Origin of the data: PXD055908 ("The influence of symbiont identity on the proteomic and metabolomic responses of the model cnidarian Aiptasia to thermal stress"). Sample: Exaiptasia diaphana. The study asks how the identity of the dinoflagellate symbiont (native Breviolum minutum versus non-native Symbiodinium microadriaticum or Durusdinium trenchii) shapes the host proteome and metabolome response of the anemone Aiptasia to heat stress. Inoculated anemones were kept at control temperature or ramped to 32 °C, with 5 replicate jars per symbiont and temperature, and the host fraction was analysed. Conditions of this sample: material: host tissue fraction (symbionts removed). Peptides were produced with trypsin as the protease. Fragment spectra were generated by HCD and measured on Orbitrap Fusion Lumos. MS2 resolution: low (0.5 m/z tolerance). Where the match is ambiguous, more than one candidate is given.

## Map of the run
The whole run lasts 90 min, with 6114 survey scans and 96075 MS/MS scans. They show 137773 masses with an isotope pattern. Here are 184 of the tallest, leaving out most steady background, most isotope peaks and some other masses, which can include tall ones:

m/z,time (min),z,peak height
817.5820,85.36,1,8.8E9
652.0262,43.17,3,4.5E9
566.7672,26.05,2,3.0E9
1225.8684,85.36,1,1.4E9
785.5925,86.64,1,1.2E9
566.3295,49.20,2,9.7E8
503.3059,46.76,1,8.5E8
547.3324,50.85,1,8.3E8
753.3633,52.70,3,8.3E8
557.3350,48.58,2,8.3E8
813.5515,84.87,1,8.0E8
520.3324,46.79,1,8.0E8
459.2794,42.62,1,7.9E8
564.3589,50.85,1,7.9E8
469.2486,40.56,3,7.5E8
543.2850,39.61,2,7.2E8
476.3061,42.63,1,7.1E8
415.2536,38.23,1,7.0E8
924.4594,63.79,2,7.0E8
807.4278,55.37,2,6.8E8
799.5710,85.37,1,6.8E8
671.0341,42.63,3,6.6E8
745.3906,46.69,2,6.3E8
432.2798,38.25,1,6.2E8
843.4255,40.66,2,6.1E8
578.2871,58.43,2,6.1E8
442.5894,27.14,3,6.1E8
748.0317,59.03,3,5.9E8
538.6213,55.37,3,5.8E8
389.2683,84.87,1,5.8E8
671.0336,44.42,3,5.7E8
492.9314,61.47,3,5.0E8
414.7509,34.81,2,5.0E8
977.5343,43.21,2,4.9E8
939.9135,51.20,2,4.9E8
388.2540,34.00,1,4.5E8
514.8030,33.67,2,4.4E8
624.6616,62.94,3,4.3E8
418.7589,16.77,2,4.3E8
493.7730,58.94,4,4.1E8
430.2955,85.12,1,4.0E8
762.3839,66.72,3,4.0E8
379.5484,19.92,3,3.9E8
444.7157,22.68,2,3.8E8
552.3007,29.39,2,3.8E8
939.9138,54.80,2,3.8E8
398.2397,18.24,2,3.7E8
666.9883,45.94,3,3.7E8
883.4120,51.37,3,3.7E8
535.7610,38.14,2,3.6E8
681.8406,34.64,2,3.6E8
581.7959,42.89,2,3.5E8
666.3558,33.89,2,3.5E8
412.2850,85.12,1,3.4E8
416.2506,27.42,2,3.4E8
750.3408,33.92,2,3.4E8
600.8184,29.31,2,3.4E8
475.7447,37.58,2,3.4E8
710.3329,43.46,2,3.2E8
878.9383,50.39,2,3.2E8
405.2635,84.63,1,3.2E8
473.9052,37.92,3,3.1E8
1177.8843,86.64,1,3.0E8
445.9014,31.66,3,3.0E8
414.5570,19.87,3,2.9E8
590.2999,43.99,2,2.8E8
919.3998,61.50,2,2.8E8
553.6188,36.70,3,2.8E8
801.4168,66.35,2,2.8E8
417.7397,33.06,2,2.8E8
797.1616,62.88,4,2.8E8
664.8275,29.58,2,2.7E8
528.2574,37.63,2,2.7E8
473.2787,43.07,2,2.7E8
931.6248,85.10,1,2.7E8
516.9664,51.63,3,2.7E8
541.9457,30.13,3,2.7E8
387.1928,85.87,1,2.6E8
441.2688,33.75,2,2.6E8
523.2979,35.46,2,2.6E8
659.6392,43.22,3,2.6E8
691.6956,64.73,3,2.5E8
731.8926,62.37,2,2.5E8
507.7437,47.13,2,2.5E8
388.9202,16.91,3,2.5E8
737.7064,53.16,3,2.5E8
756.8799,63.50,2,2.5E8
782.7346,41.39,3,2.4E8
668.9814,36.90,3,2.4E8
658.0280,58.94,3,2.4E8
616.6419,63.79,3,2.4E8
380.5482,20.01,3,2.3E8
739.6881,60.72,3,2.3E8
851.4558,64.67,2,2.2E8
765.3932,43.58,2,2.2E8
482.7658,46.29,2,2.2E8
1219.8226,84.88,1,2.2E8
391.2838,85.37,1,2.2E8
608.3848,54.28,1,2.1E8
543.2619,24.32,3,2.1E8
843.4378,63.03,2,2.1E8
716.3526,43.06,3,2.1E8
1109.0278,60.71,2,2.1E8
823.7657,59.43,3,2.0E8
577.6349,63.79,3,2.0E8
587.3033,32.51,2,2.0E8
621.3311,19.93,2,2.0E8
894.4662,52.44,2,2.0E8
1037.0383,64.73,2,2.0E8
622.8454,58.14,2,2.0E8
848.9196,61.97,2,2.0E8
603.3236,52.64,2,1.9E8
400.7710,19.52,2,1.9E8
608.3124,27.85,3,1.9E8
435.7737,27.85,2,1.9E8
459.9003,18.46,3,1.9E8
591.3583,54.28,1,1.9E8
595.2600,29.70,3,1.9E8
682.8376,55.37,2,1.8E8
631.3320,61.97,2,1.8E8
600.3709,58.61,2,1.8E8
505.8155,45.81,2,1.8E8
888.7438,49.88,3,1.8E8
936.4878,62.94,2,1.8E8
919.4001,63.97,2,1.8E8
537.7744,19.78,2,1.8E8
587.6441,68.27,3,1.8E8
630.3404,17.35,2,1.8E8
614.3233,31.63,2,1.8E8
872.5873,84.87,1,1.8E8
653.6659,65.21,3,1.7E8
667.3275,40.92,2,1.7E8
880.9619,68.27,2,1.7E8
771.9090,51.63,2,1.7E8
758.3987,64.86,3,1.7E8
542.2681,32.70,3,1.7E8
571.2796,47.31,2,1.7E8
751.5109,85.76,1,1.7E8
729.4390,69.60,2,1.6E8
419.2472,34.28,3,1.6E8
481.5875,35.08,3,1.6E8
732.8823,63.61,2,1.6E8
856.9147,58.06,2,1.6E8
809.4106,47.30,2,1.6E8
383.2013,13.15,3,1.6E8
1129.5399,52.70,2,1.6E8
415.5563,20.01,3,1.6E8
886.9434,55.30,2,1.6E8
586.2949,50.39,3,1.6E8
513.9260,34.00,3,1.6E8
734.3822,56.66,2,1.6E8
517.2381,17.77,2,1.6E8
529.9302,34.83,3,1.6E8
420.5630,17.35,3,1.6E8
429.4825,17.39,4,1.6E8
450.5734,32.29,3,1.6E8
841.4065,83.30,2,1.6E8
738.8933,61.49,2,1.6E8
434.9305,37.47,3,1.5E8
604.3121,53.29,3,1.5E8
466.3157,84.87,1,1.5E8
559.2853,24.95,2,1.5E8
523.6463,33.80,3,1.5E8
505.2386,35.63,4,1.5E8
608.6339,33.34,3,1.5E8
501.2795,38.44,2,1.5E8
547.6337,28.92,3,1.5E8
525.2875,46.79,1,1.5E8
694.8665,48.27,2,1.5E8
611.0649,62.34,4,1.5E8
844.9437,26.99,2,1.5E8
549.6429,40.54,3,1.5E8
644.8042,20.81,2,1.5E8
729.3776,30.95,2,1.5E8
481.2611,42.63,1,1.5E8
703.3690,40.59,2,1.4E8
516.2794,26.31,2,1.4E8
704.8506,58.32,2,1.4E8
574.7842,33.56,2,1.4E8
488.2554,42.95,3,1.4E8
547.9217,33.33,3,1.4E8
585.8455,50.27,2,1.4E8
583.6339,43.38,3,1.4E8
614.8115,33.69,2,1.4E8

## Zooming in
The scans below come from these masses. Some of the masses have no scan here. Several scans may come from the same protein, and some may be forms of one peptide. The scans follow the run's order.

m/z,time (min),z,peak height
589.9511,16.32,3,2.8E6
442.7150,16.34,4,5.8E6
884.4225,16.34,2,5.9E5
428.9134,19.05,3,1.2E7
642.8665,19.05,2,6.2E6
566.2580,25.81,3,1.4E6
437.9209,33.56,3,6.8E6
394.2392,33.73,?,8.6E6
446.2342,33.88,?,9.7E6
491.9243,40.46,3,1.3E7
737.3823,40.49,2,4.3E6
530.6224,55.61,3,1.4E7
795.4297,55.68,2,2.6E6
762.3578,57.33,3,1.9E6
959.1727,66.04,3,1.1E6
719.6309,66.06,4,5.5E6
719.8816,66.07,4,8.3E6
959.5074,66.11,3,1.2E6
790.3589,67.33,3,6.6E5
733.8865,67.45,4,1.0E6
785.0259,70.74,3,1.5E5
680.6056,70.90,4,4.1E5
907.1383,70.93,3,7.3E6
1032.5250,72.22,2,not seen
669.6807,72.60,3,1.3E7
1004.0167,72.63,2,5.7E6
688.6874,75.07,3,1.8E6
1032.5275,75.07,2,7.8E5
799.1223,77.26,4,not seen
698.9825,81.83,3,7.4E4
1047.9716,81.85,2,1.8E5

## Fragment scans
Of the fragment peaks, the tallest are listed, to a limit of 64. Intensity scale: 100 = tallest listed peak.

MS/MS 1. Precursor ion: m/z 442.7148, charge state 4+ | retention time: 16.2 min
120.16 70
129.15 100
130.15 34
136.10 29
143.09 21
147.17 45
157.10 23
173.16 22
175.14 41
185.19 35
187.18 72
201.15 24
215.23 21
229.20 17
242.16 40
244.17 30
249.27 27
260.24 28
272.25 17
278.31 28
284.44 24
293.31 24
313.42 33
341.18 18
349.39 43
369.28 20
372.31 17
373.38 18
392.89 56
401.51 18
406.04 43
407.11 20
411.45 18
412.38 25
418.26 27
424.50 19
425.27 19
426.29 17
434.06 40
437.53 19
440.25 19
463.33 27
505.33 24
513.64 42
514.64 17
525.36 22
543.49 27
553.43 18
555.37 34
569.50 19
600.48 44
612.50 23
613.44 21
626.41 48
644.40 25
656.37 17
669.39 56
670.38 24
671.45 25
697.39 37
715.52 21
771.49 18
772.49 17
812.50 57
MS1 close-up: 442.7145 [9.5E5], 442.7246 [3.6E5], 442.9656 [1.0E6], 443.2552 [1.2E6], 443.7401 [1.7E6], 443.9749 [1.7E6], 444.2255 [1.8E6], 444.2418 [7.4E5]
Ranking:
1) KHEAFETDLAAHQDR (99%)
Source protein: Uncharacterized protein (A0A913WUE9)
Annotation:
175.14 y1
418.26 y3
555.37 y4
278.31 y4(2+)
626.41 y5
697.39 y6
349.39 y6(2+)
406.04 y7(2+)
463.33 y8(2+)
513.64 y9(2+)
249.27 b2-17
120.16 immonium F

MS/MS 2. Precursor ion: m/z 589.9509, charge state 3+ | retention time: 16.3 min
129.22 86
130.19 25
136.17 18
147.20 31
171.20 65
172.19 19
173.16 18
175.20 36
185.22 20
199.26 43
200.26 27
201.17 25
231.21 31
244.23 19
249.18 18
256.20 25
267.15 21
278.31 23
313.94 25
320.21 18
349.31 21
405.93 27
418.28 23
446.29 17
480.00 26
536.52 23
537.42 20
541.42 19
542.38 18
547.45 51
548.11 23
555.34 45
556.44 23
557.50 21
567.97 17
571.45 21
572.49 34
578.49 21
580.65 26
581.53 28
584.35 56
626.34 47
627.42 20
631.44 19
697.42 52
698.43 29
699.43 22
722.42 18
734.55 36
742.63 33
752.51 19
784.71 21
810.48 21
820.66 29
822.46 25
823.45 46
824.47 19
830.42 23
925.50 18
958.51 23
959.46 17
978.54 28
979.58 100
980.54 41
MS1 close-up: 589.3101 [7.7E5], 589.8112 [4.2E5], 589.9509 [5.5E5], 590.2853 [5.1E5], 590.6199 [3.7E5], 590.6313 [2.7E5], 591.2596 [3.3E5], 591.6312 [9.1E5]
Same neutral mass as scan 1, in a different charge state and at about the same time. The peaks in common include scan 1's y1, y3, y4, y4(2+), y5, y6, y6(2+) and y7(2+).
Ranking:
1) KHEAFETDLAAHQDR (99%)
Source protein: Uncharacterized protein (A0A913WUE9)
Annotation:
175.20 y1
418.28 y3
555.34 y4
278.31 y4(2+)
626.34 y5
313.94 y5(2+)
697.42 y6
349.31 y6(2+)
810.48 y7
405.93 y7(2+)
925.50 y8
578.49 y10(2+)
820.66 y14(2+)
547.45 y14(3+)
958.51 b8
480.00 b8(2+)
536.52 b9(2+)
249.18 b2-17
584.35 precursor-18(3+)
627.42 y5 13C
698.43 y6 13C
959.46 b8 13C

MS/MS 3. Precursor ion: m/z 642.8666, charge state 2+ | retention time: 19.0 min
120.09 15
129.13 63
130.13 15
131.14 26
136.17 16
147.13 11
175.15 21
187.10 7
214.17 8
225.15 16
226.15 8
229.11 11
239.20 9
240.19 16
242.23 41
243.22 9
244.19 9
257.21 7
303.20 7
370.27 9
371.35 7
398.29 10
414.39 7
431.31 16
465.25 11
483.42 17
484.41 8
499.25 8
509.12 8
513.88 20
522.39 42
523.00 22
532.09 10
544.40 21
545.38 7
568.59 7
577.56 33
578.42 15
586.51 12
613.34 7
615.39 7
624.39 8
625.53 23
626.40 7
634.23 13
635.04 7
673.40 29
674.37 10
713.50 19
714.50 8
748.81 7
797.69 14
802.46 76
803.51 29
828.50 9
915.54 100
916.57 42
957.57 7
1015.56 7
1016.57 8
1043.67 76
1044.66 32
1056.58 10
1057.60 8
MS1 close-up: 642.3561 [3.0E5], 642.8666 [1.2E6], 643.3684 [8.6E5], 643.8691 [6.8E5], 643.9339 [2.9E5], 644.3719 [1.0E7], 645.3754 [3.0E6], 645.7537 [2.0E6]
Ranking:
1) LQKLEEIQQR (99%)
Source protein: Uncharacterized protein (A0A913WUE9)
Annotation:
175.15 y1
303.20 y2
431.31 y3
544.40 y4
673.40 y5
802.46 y6
915.54 y7
1043.67 y8
522.39 y8(2+)
586.51 y9(2+)
242.23 b2
370.27 b3
483.42 b4
414.39 y3-17
577.56 y9-18(2+)
225.15 b2-17
214.17 a2
713.50 a6
545.38 y4 13C
674.37 y5 13C
803.51 y6 13C
916.57 y7 13C
1044.66 y8 13C

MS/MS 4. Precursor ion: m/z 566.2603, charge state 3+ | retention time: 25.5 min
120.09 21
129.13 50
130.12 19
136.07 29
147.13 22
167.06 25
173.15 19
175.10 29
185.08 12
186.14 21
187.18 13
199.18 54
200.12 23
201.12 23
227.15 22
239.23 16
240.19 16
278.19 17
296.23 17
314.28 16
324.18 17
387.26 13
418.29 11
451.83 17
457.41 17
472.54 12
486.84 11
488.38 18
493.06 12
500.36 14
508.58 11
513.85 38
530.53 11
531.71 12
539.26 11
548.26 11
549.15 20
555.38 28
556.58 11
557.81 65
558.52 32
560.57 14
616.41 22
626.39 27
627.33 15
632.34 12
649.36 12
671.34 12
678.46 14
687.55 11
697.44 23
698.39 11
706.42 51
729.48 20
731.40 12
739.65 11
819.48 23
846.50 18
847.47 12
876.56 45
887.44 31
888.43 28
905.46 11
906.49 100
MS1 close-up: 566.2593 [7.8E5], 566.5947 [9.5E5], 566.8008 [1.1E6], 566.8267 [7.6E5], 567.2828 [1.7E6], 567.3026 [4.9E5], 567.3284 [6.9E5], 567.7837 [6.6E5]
Ranking:
1) H[Carbamidomethyl]EAFETDLAAHQDR (40%)
2) HE[Carbamidomethyl]AFETDLAAHQDR (10%)
3) [Carbamidomethyl]-HEAFETDLAAHQDR (10%)
4) other (40%)
Too few site-determining ions to place the modification firmly.
Source protein: Uncharacterized protein (A0A913WUE9), if the peptide is right
Annotation under the best match:
175.10 y1
418.29 y3
555.38 y4
278.19 y4(2+)
626.39 y5
697.44 y6
513.85 y9(2+)
687.55 y12(2+)
324.18 b2
671.34 b5
887.44 b7
296.23 a2
560.57 precursor-18(3+)
120.09 immonium F
627.33 y5 13C
698.39 y6 13C

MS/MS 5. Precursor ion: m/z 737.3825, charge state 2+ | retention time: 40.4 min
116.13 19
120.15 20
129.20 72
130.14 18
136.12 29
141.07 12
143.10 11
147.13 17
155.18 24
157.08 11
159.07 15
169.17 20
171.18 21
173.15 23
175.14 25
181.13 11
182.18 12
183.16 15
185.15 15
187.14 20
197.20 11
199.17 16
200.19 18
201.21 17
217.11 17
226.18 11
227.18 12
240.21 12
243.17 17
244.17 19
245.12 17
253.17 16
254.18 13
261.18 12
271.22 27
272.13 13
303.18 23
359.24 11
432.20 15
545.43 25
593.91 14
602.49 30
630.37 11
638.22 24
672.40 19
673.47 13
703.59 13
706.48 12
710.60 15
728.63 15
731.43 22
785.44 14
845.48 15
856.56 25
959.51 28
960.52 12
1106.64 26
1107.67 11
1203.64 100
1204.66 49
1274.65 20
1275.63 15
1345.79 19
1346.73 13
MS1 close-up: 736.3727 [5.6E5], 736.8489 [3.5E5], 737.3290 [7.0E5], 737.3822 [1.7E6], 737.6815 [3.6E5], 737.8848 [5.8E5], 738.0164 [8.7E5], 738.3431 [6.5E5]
Ranking:
1) KAAPFNNWLEGAR (99%)
Source protein: Uncharacterized protein (A0A913WUE9)
Annotation:
175.14 y1
303.18 y3
432.20 y4
545.43 y5
731.43 y6
845.48 y7
959.51 y8
1106.64 y9
1203.64 y10
602.49 y10(2+)
1274.65 y11
1345.79 y12
200.19 b2
271.22 b3
157.08 y1-18
182.18 b2-18
183.16 b2-17
253.17 b3-18
243.17 a3
728.63 precursor-18(2+)
120.15 immonium F
159.07 immonium W
960.52 y8 13C
1107.67 y9 13C
1204.66 y10 13C
1275.63 y11 13C
1346.73 y12 13C

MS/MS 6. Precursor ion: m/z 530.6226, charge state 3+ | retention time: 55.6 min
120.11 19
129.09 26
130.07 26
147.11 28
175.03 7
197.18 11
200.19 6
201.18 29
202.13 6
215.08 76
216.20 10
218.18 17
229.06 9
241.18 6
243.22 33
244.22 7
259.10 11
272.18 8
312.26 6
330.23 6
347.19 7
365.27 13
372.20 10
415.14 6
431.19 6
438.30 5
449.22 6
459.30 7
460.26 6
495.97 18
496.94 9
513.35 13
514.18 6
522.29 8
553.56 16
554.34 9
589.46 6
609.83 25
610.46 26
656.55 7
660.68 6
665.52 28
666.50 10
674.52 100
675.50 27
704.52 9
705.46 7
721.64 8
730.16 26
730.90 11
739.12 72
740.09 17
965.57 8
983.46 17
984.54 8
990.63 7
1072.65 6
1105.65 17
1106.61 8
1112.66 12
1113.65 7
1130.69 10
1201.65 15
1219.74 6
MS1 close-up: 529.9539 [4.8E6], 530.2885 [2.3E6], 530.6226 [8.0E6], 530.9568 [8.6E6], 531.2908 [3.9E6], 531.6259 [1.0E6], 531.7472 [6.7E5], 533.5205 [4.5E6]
Ranking:
1) LEELDNLRLEFAK (99%)
Source protein: Uncharacterized protein (A0A913WUE9)
Annotation:
147.11 y1
218.18 y2
365.27 y3
990.63 y8
495.97 y8(2+)
1105.65 y9
553.56 y9(2+)
609.83 y10(2+)
674.52 y11(2+)
739.12 y12(2+)
243.22 b2
372.20 b3
983.46 b8
129.09 y1-18
130.07 y1-17
200.19 y2-18
201.18 y2-17
347.19 y3-18
589.46 y5-18
1201.65 y10-17
665.52 y11-18(2+)
730.16 y12-18(2+)
965.57 b8-18
215.08 a2
120.11 immonium F
984.54 b8 13C
1106.61 y9 13C

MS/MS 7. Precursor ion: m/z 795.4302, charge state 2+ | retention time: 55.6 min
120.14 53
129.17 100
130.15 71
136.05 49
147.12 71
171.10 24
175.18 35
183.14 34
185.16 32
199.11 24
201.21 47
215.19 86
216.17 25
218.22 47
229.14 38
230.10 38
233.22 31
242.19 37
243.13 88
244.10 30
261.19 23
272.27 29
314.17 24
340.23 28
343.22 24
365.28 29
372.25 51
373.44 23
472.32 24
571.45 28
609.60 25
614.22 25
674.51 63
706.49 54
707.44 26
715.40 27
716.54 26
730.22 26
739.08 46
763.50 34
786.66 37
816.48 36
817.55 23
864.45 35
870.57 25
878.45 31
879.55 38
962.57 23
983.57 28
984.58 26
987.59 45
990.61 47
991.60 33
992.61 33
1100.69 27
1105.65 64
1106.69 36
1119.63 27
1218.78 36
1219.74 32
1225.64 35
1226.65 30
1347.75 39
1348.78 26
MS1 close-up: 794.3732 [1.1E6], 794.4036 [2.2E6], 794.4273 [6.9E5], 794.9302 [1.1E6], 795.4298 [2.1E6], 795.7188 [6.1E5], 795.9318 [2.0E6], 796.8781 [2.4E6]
The same neutral mass as scan 6, at another charge and at about the same time. Shared peaks include that scan's b8, y1, y2, y3, y8, y9, y11(2+) and y12(2+).
Ranking:
1) LEELDNLRLEFAK (99%)
Source protein: Uncharacterized protein (A0A913WUE9)
Annotation:
147.12 y1
218.22 y2
365.28 y3
763.50 y6
990.61 y8
1105.65 y9
1218.78 y10
1347.75 y11
674.51 y11(2+)
739.08 y12(2+)
243.13 b2
372.25 b3
983.57 b8
1225.64 b10
129.17 y1-18
215.19 a2
786.66 precursor-18(2+)
120.14 immonium F
991.60 y8 13C
1106.69 y9 13C
1219.74 y10 13C
1226.65 b10 13C
1348.78 y11 13C

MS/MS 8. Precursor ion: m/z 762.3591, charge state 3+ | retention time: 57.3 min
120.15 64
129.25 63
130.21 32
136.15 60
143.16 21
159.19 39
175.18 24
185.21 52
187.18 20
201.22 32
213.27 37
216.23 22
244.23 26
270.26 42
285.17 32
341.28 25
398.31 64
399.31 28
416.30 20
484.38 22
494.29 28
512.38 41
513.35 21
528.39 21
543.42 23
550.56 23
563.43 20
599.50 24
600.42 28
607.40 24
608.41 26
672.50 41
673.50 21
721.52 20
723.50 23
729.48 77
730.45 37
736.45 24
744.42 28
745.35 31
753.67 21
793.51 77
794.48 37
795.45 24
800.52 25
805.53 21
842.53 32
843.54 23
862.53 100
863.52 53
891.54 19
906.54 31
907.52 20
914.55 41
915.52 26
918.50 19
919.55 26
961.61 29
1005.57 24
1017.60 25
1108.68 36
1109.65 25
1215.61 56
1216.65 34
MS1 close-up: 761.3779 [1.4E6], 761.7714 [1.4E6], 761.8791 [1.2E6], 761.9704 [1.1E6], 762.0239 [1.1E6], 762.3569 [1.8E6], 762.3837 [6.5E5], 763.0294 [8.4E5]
Ranking:
1) RQNIC[Carbamidomethyl]QNWDYLGELTM[Oxidation]AR via the M+1 peak (99%)
Source protein: Uncharacterized protein (A0A913WUE9)
Annotation:
175.18 y1
494.29 y4
607.40 y5
736.45 y6
793.51 y7
906.54 y8
285.17 b2
143.16 b2(2+)
512.38 b4
672.50 b5
800.52 b6
914.55 b7
1215.61 b9
608.41 b9(2+)
599.50 b9-18(2+)
129.25 a1
484.38 a4
136.15 immonium Y
159.19 immonium W
673.50 b5 13C
794.48 y7 13C
907.52 y8 13C
915.52 b7 13C
1216.65 b9 13C

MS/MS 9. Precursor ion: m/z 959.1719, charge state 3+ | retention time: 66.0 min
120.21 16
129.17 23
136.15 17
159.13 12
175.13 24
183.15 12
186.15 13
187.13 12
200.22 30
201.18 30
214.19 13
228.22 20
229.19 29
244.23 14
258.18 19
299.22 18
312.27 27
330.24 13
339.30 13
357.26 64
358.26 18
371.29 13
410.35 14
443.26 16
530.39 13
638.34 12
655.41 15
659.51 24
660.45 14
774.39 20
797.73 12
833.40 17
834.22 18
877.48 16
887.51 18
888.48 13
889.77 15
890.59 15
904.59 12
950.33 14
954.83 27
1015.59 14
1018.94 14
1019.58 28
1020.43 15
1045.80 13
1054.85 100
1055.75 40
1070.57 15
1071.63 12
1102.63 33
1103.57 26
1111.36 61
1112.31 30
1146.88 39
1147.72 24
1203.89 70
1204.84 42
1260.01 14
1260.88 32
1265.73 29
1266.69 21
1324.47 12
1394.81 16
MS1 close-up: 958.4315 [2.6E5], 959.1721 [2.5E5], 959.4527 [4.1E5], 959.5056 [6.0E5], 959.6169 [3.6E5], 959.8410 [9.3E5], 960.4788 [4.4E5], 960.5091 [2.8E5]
Ranking:
1) VEQINAIAEELASLEYSKIDEVQKR (99%)
Source protein: Uncharacterized protein (A0A913WUE9)
Annotation:
175.13 y1
530.39 y4
659.51 y5
330.24 y5(2+)
774.39 y6
887.51 y7
1015.59 y8
1102.63 y9
1265.73 y10
1394.81 y11
833.40 y14(2+)
954.83 y16(2+)
1018.94 y17(2+)
1054.85 y18(2+)
1111.36 y19(2+)
1146.88 y20(2+)
1203.89 y21(2+)
1324.47 y23(2+)
229.19 b2
357.26 b3
655.41 b6
339.30 b3-18
638.34 b6-17
136.15 immonium Y
358.26 b3 13C
660.45 y5 13C
888.48 y7 13C
1103.57 y9 13C
1266.69 y10 13C

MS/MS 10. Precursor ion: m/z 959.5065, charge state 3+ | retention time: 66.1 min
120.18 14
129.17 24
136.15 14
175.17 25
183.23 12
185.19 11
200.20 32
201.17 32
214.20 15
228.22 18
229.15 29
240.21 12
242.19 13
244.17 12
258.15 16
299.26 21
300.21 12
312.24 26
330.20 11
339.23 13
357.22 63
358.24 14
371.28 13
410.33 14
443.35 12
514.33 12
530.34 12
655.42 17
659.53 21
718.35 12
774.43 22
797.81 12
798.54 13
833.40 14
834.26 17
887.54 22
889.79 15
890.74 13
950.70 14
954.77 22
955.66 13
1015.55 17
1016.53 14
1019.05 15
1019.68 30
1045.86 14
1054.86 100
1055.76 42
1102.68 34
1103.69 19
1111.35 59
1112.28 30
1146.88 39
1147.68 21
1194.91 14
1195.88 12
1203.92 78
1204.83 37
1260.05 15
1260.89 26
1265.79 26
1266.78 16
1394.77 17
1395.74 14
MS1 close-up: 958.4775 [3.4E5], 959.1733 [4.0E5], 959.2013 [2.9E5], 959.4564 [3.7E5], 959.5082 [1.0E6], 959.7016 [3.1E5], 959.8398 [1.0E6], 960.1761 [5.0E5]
Ranking:
1) VEQINAIAEELASLEYSKIDEVQKR via the M+1 peak (99%)
Source protein: Uncharacterized protein (A0A913WUE9)
Annotation:
175.17 y1
530.34 y4
659.53 y5
330.20 y5(2+)
774.43 y6
887.54 y7
1015.55 y8
1102.68 y9
1265.79 y10
1394.77 y11
833.40 y14(2+)
954.77 y16(2+)
1019.05 y17(2+)
1054.86 y18(2+)
1111.35 y19(2+)
1146.88 y20(2+)
1203.92 y21(2+)
229.15 b2
357.22 b3
655.42 b6
339.23 b3-18
201.17 a2
136.15 immonium Y
358.24 b3 13C
1016.53 y8 13C
1103.69 y9 13C
1266.78 y10 13C
1395.74 y11 13C

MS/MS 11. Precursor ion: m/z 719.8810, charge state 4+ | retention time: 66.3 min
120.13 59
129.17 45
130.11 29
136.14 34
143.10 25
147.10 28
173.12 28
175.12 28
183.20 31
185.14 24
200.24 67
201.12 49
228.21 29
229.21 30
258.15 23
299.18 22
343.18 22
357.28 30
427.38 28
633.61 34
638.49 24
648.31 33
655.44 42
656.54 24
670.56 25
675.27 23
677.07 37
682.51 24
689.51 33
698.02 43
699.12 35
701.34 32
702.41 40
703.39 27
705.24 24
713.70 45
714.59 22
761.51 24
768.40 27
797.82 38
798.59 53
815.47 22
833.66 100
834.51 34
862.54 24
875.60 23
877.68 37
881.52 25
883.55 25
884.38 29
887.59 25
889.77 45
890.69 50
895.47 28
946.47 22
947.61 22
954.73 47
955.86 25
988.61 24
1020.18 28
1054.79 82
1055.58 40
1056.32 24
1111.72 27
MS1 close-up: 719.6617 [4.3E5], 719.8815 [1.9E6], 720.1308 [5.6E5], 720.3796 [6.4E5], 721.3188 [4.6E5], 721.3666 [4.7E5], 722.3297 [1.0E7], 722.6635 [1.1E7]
Ranking:
1) VEQINAIAEELASLEYSKIDEVQKR via the M+1 peak (99%)
Source protein: Uncharacterized protein (A0A913WUE9)
Annotation:
175.12 y1
633.61 y10(2+)
797.82 y13(2+)
833.66 y14(2+)
889.77 y15(2+)
954.73 y16(2+)
1054.79 y18(2+)
229.21 b2
357.28 b3
655.44 b6
768.40 b7
887.59 y7 or b16(2+)
136.14 immonium Y

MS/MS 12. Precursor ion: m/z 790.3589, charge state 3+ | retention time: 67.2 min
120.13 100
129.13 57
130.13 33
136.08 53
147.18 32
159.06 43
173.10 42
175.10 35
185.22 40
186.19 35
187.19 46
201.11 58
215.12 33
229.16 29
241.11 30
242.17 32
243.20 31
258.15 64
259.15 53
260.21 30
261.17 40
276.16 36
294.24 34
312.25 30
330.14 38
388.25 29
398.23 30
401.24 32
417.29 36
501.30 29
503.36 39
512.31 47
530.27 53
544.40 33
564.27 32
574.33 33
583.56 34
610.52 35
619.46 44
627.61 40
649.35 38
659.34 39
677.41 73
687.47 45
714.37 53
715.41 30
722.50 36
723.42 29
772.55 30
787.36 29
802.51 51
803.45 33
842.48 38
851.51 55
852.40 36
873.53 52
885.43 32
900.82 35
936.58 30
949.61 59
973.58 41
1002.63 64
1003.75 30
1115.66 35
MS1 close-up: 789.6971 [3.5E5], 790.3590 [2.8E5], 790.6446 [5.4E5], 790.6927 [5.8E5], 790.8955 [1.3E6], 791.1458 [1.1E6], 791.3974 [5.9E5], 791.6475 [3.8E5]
Ranking:
1) ANM[Oxidation]PAAEEEFNSIM[Oxidation]DLADQIK (99%)
Source protein: Uncharacterized protein (A0A913WUE9)
Annotation:
147.18 y1
388.25 y3
503.36 y4
574.33 y5
687.47 y6
802.51 y7
949.61 y8
501.30 b5
129.13 y1-18
120.13 immonium F
803.45 y7 13C

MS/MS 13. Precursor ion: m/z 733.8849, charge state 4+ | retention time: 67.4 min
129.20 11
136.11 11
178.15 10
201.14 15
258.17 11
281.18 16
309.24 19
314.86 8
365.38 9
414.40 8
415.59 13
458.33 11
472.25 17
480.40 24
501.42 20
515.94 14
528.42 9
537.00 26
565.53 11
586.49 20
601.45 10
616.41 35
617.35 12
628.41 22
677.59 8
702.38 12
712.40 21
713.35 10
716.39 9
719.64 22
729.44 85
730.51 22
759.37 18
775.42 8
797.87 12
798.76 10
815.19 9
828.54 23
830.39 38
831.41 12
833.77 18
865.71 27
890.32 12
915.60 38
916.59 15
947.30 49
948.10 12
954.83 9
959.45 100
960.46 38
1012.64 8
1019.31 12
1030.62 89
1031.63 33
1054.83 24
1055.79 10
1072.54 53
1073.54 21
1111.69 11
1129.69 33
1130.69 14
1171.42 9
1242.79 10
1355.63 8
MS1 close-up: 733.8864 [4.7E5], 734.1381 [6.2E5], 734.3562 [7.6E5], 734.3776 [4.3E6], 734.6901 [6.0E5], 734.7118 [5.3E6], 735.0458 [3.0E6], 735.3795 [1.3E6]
Ranking:
1) [Carbamidomethyl]-VEQINAIAEELASLEYSKIDEVQKR (30%)
2) other (70%)
Source protein: Uncharacterized protein (A0A913WUE9), if the peptide is right
Annotation:
797.87 y13(2+)
833.77 y14(2+)
890.32 y15(2+)
954.83 y16(2+)
1019.31 y17(2+)
1054.83 y18(2+)
712.40 b6
959.45 b17(2+)
1242.79 b22-18(2+)
129.20 a1
258.17 a2
729.44 precursor-18(4+)
136.11 immonium Y

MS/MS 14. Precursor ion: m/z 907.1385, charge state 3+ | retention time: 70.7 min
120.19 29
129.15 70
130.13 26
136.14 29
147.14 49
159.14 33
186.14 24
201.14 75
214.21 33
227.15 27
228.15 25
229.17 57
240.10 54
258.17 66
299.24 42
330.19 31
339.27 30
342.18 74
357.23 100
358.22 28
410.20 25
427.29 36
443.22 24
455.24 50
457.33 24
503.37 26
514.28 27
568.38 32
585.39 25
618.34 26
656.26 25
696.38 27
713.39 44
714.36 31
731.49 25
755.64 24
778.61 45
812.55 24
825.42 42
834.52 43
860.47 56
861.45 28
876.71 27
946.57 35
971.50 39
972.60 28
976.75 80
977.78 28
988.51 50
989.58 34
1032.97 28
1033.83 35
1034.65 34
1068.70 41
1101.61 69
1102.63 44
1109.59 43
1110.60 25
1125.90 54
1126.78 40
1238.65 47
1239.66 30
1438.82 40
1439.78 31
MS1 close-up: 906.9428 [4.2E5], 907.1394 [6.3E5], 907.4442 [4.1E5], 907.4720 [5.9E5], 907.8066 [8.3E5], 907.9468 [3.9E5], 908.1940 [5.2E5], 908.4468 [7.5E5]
Against scan 9, the neutral mass is about 156.10 Da lighter. Recurring here: scan 9's b2 and b3. Shifted by that mass: scan 9's y5 to 503.37 (y4 here), y6 to 618.34 (y5 here), y7 to 731.49 (y6 here), y9 to 946.57 (y8 here), y10 to 1109.59 (y9 here).
Ranking:
1) VEQINAIAEELASLEYSKIDEVQK (99%)
Source protein: Uncharacterized protein (A0A913WUE9)
Annotation:
147.14 y1
503.37 y4
618.34 y5
731.49 y6
946.57 y8
1109.59 y9
1238.65 y10
1438.82 y12
755.64 y13(2+)
876.71 y15(2+)
976.75 y17(2+)
1032.97 y18(2+)
1068.70 y19(2+)
1125.90 y20(2+)
229.17 b2
357.23 b3
129.15 y1-18
339.27 b3-18
201.14 a2
136.14 immonium Y
358.22 b3 13C
1110.60 y9 13C
1239.66 y10 13C
1439.78 y12 13C

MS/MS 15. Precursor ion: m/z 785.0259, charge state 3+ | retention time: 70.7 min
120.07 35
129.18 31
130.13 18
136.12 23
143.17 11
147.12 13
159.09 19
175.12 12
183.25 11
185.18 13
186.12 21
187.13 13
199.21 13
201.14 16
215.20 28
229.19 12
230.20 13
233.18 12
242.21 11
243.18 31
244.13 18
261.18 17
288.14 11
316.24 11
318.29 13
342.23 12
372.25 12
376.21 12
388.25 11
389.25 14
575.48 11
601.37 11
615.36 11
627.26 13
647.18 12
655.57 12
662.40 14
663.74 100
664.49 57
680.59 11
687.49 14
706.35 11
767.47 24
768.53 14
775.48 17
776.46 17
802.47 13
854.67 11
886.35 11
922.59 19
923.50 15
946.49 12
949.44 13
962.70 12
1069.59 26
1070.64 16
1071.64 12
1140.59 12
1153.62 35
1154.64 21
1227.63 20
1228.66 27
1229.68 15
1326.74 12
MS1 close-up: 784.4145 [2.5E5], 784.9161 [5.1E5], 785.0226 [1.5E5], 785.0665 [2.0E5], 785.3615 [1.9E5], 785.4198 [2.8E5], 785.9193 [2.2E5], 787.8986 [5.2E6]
Relative to scan 12, this peptide measures about 16.00 Da lighter. Shared peaks include scan 12's y1, y3, y6, y7 and y8.
Ranking:
1) ANMPAAEEEFNSIM[Oxidation]DLADQIK (85%)
2) other (15%)
Source protein: Uncharacterized protein (A0A913WUE9)
Annotation:
147.12 y1
388.25 y3
687.49 y6
802.47 y7
949.44 y8
575.48 y10(2+)
186.12 b2
129.18 y1-18
242.21 y2-18
767.47 b14-18(2+)
243.18 b5(2+) or y2-17
120.07 immonium F

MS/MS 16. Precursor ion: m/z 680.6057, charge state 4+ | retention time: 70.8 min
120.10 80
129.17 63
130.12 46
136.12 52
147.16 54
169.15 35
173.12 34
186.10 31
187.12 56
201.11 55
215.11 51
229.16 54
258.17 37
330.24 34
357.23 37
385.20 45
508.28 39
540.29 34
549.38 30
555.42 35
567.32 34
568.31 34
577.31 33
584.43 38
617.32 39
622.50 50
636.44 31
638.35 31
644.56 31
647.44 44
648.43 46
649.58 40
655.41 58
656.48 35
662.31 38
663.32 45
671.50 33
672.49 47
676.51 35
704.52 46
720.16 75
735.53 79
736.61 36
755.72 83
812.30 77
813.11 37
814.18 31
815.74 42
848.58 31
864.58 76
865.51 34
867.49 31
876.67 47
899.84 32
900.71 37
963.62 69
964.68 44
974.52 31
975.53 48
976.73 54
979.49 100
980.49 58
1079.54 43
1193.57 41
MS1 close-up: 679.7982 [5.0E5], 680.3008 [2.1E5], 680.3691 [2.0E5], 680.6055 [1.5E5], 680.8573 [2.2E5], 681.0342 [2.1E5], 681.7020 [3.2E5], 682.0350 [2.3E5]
The same neutral mass as scan 14, at another charge and at about the same time. Recurring here: that scan's b2, b3, y1, y13(2+), y15(2+) and y17(2+).
Ranking:
1) VEQINAIAEELASLEYSKIDEVQK (99%)
Source protein: Uncharacterized protein (A0A913WUE9)
Annotation:
147.16 y1
720.16 y12(2+)
755.72 y13(2+)
812.30 y14(2+)
876.67 y15(2+)
976.73 y17(2+)
229.16 b2
357.23 b3
584.43 b5
655.41 b6
129.17 y1-18
201.11 a2
136.12 immonium Y

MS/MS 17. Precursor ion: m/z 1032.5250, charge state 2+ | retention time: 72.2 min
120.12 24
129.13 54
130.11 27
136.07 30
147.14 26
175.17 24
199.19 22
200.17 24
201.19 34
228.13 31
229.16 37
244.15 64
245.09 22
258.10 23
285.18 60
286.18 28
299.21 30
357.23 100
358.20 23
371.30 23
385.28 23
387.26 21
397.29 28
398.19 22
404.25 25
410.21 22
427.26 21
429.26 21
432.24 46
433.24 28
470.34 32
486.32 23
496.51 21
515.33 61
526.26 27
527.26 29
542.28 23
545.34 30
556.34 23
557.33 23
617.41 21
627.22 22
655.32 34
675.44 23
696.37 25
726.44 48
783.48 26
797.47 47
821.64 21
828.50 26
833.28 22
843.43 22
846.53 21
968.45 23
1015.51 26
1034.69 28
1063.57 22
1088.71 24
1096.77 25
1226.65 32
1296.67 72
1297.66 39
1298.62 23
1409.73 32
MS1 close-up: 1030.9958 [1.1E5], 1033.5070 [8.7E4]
Against scan 14, the neutral mass is about 655.36 Da lighter. The peaks in common include that scan's b2, b3 and y1.
Ranking:
1) VEQINAIAEE[Carbamidomethyl]LASLEYSK (70%)
2) other (30%)
Source protein: Uncharacterized protein (A0A913WUE9), if the peptide is right
Annotation:
147.14 y1
397.29 y3
526.26 y4
726.44 y6
797.47 y7
1296.67 y11
1409.73 y12
229.16 b2
357.23 b3
470.34 b4
655.32 b6
968.45 b9
129.13 y1-18
821.64 b8-18
201.19 a2
556.34 a5
136.07 immonium Y
358.20 b3 13C
1297.66 y11 13C

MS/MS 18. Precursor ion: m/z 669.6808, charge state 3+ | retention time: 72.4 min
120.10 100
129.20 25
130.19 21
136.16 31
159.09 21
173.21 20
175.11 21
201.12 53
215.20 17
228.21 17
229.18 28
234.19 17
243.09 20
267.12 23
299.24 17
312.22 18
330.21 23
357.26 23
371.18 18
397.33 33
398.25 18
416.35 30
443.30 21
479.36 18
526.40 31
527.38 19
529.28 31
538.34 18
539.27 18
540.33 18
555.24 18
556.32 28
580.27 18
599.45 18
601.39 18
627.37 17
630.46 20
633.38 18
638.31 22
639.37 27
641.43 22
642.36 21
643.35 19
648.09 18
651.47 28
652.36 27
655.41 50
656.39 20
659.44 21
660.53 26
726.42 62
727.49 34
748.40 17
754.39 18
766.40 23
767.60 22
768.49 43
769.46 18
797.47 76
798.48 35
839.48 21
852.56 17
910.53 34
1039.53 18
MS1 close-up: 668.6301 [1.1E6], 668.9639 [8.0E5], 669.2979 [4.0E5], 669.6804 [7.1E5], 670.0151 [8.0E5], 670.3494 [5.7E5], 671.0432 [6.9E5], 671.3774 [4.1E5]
Against scan 14, this peptide measures about 712.37 Da lighter. The peaks in common include scan 14's b2 and b3. Shifted by that mass: scan 14's y8 to 234.19 (y2 here), y9 to 397.33 (y3 here), y10 to 526.40 (y4 here), y12 to 726.42 (y6 here).
Ranking:
1) VEQINAIAEELASLEYSK (99%)
Source protein: Uncharacterized protein (A0A913WUE9)
Annotation:
234.19 y2
397.33 y3
526.40 y4
639.37 y5
726.42 y6
797.47 y7
910.53 y8
1039.53 y9
229.18 b2
357.26 b3
655.41 b6
768.49 b7
839.48 b8
641.43 b12(2+)
129.20 y1-18
201.12 a2
556.32 a5
627.37 a6
136.16 immonium Y
656.39 b6 13C
727.49 y6 13C
798.48 y7 13C

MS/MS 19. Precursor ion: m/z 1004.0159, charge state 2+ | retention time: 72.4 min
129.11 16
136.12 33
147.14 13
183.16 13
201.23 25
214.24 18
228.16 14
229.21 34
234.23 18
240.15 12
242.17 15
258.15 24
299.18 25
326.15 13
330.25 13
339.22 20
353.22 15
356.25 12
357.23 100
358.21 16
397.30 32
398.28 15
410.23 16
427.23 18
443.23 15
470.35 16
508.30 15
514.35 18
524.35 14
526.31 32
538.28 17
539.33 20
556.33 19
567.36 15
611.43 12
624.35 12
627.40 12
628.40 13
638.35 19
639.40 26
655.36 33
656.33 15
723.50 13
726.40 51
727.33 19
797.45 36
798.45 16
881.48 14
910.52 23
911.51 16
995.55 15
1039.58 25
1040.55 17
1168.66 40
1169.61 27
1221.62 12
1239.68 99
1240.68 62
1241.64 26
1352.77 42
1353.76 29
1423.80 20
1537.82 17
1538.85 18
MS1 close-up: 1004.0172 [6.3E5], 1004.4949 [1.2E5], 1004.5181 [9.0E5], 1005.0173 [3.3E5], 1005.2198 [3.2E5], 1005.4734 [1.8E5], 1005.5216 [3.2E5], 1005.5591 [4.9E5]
The same neutral mass as scan 18, at another charge and at about the same time. Shared peaks include scan 18's y2, y3, y4, y5, y6, y7, y8 and y9.
Ranking:
1) VEQINAIAEELASLEYSK (99%)
Source protein: Uncharacterized protein (A0A913WUE9)
Annotation:
147.14 y1
234.23 y2
397.30 y3
526.31 y4
639.40 y5
726.40 y6
797.45 y7
910.52 y8
1039.58 y9
1168.66 y10
1239.68 y11
1352.77 y12
1423.80 y13
1537.82 y14
229.21 b2
357.23 b3
470.35 b4
655.36 b6
129.11 y1-18
508.30 y4-18
1221.62 y11-18
339.22 b3-18
567.36 b5-17
638.35 b6-17
201.23 a2
556.33 a5
627.40 a6
136.12 immonium Y
358.21 b3 13C
656.33 b6 13C
727.33 y6 13C
798.45 y7 13C
911.51 y8 13C
1040.55 y9 13C
1169.61 y10 13C
1240.68 y11 13C
1353.76 y12 13C
1538.85 y14 13C

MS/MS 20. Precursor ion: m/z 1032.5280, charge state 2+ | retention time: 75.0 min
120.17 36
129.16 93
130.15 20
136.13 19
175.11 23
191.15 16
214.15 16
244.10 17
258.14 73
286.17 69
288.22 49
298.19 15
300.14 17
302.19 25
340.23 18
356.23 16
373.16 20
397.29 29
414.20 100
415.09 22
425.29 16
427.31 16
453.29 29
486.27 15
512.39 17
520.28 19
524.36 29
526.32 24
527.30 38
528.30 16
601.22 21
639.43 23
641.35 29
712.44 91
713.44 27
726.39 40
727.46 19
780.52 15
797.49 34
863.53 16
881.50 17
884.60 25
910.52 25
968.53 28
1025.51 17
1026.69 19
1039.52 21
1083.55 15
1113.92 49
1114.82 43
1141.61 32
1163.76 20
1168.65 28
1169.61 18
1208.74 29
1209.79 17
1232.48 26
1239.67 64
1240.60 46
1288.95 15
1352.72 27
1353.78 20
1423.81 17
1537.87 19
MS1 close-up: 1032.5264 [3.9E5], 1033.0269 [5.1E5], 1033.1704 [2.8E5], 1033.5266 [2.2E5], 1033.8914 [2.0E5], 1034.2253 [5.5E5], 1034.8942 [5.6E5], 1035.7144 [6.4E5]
Relative to scan 18, the neutral mass is about 57.02 Da heavier. The peaks in common include that scan's y4, y5, y6, y7, y8 and y9. Moved by the same mass: scan 18's b2 to 286.17, b3 to 414.20.
Ranking:
1) [Carbamidomethyl]-VEQINAIAEELASLEYSK (75%)
2) other (25%)
Source protein: Uncharacterized protein (A0A913WUE9), if the peptide is right
Annotation:
526.32 y4
639.43 y5
726.39 y6
797.49 y7
910.52 y8
1039.52 y9
520.28 y9(2+)
1168.65 y10
1239.67 y11
1352.72 y12
1423.81 y13
1537.87 y14
286.17 b2
414.20 b3
527.30 b4
641.35 b5
1025.51 b9
129.16 a1
258.14 a2
397.29 y3 or b3-17
712.44 b6 or y13(2+)
136.13 immonium Y
415.09 b3 13C
528.30 b4 13C
727.46 y6 13C
1169.61 y10 13C
1240.60 y11 13C
1353.78 y12 13C

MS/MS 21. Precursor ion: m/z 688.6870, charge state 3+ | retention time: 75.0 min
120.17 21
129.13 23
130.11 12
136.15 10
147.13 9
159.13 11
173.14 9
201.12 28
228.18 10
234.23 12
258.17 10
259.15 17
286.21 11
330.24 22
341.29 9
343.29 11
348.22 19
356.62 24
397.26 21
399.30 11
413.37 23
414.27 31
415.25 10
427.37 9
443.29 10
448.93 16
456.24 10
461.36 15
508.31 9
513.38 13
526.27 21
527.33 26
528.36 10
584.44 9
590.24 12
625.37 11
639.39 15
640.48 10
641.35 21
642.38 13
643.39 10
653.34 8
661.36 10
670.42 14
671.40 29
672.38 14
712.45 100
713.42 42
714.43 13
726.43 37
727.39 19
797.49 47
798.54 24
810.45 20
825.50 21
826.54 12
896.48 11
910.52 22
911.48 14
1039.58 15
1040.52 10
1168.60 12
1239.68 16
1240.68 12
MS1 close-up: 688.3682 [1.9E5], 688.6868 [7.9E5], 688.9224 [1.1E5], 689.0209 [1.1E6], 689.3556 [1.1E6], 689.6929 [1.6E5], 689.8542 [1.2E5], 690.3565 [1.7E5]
Relative to scan 18, this peptide measures about 57.02 Da heavier. The peaks in common include scan 18's y2, y3, y4, y5, y6, y7, y8 and y9. Moved by the same mass: scan 18's b2 to 286.21, b3 to 414.27, b7 to 825.50, b8 to 896.48.
Ranking:
1) [Carbamidomethyl]-VEQINAIAEELASLEYSK (65%)
2) VE[Carbamidomethyl]QINAIAEELASLEYSK (10%)
3) other (25%)
Too few site-determining ions to place the modification firmly.
Source protein: Uncharacterized protein (A0A913WUE9), if the peptide is right
Annotation under the best match:
147.13 y1
234.23 y2
397.26 y3
526.27 y4
639.39 y5
726.43 y6
797.49 y7
399.30 y7(2+)
910.52 y8
1039.58 y9
1168.60 y10
1239.68 y11
286.21 b2
414.27 b3
527.33 b4
641.35 b5
825.50 b7
896.48 b8
513.38 b9(2+)
508.31 y4-18
625.37 b11-18(2+)
258.17 a2
129.13 a1 or y1-18
712.45 b6 or y13(2+)
136.15 immonium Y
415.25 b3 13C
528.36 b4 13C
727.39 y6 13C
798.54 y7 13C
826.54 b7 13C
911.48 y8 13C
1040.52 y9 13C
1240.68 y11 13C

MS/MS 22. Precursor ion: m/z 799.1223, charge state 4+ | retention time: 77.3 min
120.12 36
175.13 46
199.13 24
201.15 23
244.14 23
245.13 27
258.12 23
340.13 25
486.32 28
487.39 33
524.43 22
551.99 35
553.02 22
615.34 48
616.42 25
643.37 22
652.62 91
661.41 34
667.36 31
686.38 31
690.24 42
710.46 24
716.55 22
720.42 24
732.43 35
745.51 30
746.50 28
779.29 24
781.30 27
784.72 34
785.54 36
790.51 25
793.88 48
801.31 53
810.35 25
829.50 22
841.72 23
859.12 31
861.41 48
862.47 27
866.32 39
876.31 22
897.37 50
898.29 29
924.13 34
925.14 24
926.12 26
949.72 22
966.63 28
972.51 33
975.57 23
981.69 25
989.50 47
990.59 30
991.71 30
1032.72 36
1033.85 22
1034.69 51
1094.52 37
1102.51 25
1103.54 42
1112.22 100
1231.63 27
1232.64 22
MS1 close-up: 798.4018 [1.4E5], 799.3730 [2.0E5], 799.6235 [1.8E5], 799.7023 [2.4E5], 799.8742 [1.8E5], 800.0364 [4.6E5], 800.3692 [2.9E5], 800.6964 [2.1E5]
Ranking:
1) EDLM[Oxidation]DM[Oxidation]FIVHTIEEVQELQEAHETFK (90%)
Source protein: Uncharacterized protein (A0A913WUE9)
Annotation:
524.43 y4
661.41 y5
732.43 y6
861.41 y7
989.50 y8
1102.51 y9
551.99 y9(2+)
1231.63 y10
1034.69 y17(2+)
690.24 y17(3+)
897.37 y22(3+)
245.13 b2
643.37 y5-18
340.13 b3-18
859.12 y14(2+) or y21(3+)
120.12 immonium F
862.47 y7 13C
990.59 y8 13C
1232.64 y10 13C

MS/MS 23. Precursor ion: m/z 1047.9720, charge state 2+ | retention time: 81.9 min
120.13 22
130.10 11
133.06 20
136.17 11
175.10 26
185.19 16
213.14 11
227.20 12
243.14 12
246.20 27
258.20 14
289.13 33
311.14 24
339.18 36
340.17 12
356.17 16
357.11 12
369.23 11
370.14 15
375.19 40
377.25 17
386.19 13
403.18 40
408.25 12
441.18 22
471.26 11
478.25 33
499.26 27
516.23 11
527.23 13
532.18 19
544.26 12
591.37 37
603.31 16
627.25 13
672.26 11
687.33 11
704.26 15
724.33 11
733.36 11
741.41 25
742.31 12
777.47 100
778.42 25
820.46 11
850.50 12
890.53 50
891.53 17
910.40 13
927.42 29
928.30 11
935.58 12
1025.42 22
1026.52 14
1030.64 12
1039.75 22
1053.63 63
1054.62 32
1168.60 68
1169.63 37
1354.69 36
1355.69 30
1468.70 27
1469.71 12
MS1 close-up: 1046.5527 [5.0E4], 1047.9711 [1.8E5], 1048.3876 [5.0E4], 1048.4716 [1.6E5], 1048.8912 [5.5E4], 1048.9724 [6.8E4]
Ranking:
1) [Gln->pyro-Glu]-QNIC[Carbamidomethyl]QNWDYLGELTMAR (99%)
Source protein: Uncharacterized protein (A0A913WUE9)
Annotation:
175.10 y1
246.20 y2
377.25 y3
478.25 y4
591.37 y5
777.47 y7
890.53 y8
1053.63 y9
527.23 y9(2+)
1168.60 y10
1354.69 y11
1468.70 y12
935.58 y15(2+)
339.18 b3
499.26 b4
627.25 b5
741.41 b6
927.42 b7
724.33 b6-17
910.40 b7-17
1025.42 b8-17
311.14 a3
471.26 a4
136.17 immonium Y
742.31 b6 13C
778.42 y7 13C
891.53 y8 13C
928.30 b7 13C
1026.52 b8-17 13C
1054.62 y9 13C
1169.63 y10 13C
1355.69 y11 13C
1469.71 y12 13C

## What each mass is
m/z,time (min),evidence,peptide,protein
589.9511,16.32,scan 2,KHEAFETDLAAHQDR,Uncharacterized protein (A0A913WUE9)
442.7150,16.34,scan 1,KHEAFETDLAAHQDR,Uncharacterized protein (A0A913WUE9)
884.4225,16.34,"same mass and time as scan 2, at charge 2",KHEAFETDLAAHQDR,Uncharacterized protein (A0A913WUE9)
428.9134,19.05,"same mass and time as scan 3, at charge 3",LQKLEEIQQR,Uncharacterized protein (A0A913WUE9)
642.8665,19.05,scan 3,LQKLEEIQQR,Uncharacterized protein (A0A913WUE9)
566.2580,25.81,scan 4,H[Carbamidomethyl]EAFETDLAAHQDR (only a guess),"Uncharacterized protein (A0A913WUE9), if the peptide is right"
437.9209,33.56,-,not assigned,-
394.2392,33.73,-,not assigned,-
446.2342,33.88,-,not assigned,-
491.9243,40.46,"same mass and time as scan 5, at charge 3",KAAPFNNWLEGAR,Uncharacterized protein (A0A913WUE9)
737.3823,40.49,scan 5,KAAPFNNWLEGAR,Uncharacterized protein (A0A913WUE9)
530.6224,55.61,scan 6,LEELDNLRLEFAK,Uncharacterized protein (A0A913WUE9)
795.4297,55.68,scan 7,LEELDNLRLEFAK,Uncharacterized protein (A0A913WUE9)
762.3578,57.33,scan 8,RQNIC[Carbamidomethyl]QNWDYLGELTM[Oxidation]AR via the M+1 peak,Uncharacterized protein (A0A913WUE9)
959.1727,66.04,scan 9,VEQINAIAEELASLEYSKIDEVQKR,Uncharacterized protein (A0A913WUE9)
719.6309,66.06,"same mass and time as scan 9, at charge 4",VEQINAIAEELASLEYSKIDEVQKR,Uncharacterized protein (A0A913WUE9)
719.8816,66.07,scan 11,VEQINAIAEELASLEYSKIDEVQKR via the M+1 peak,Uncharacterized protein (A0A913WUE9)
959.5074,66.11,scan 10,VEQINAIAEELASLEYSKIDEVQKR via the M+1 peak,Uncharacterized protein (A0A913WUE9)
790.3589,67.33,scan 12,ANM[Oxidation]PAAEEEFNSIM[Oxidation]DLADQIK,Uncharacterized protein (A0A913WUE9)
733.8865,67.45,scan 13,[Carbamidomethyl]-VEQINAIAEELASLEYSKIDEVQKR (only a guess),"Uncharacterized protein (A0A913WUE9), if the peptide is right"
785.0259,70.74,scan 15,ANMPAAEEEFNSIM[Oxidation]DLADQIK,Uncharacterized protein (A0A913WUE9)
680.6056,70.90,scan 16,VEQINAIAEELASLEYSKIDEVQK,Uncharacterized protein (A0A913WUE9)
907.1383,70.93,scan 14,VEQINAIAEELASLEYSKIDEVQK,Uncharacterized protein (A0A913WUE9)
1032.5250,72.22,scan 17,VEQINAIAEE[Carbamidomethyl]LASLEYSK (uncertain),"Uncharacterized protein (A0A913WUE9), if the peptide is right"
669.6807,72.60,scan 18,VEQINAIAEELASLEYSK,Uncharacterized protein (A0A913WUE9)
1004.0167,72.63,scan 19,VEQINAIAEELASLEYSK,Uncharacterized protein (A0A913WUE9)
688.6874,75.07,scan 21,[Carbamidomethyl]-VEQINAIAEELASLEYSK (uncertain),"Uncharacterized protein (A0A913WUE9), if the peptide is right"
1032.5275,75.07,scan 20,[Carbamidomethyl]-VEQINAIAEELASLEYSK (uncertain),"Uncharacterized protein (A0A913WUE9), if the peptide is right"
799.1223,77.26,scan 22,EDLM[Oxidation]DM[Oxidation]FIVHTIEEVQELQEAHETFK,Uncharacterized protein (A0A913WUE9)
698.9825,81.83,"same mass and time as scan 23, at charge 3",[Gln->pyro-Glu]-QNIC[Carbamidomethyl]QNWDYLGELTMAR,Uncharacterized protein (A0A913WUE9)
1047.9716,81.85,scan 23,[Gln->pyro-Glu]-QNIC[Carbamidomethyl]QNWDYLGELTMAR,Uncharacterized protein (A0A913WUE9)

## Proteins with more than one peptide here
- Scans 1, 2, 3, 5, 6, 7, 8, 9, 10, 11, 12, 14, 15, 16, 18, 19, 22 and 23: 11 peptides of Uncharacterized protein (A0A913WUE9). These scans cover residues 432-572 of its 881 residues. Scans 4, 13, 17, 20 and 21 may belong here too.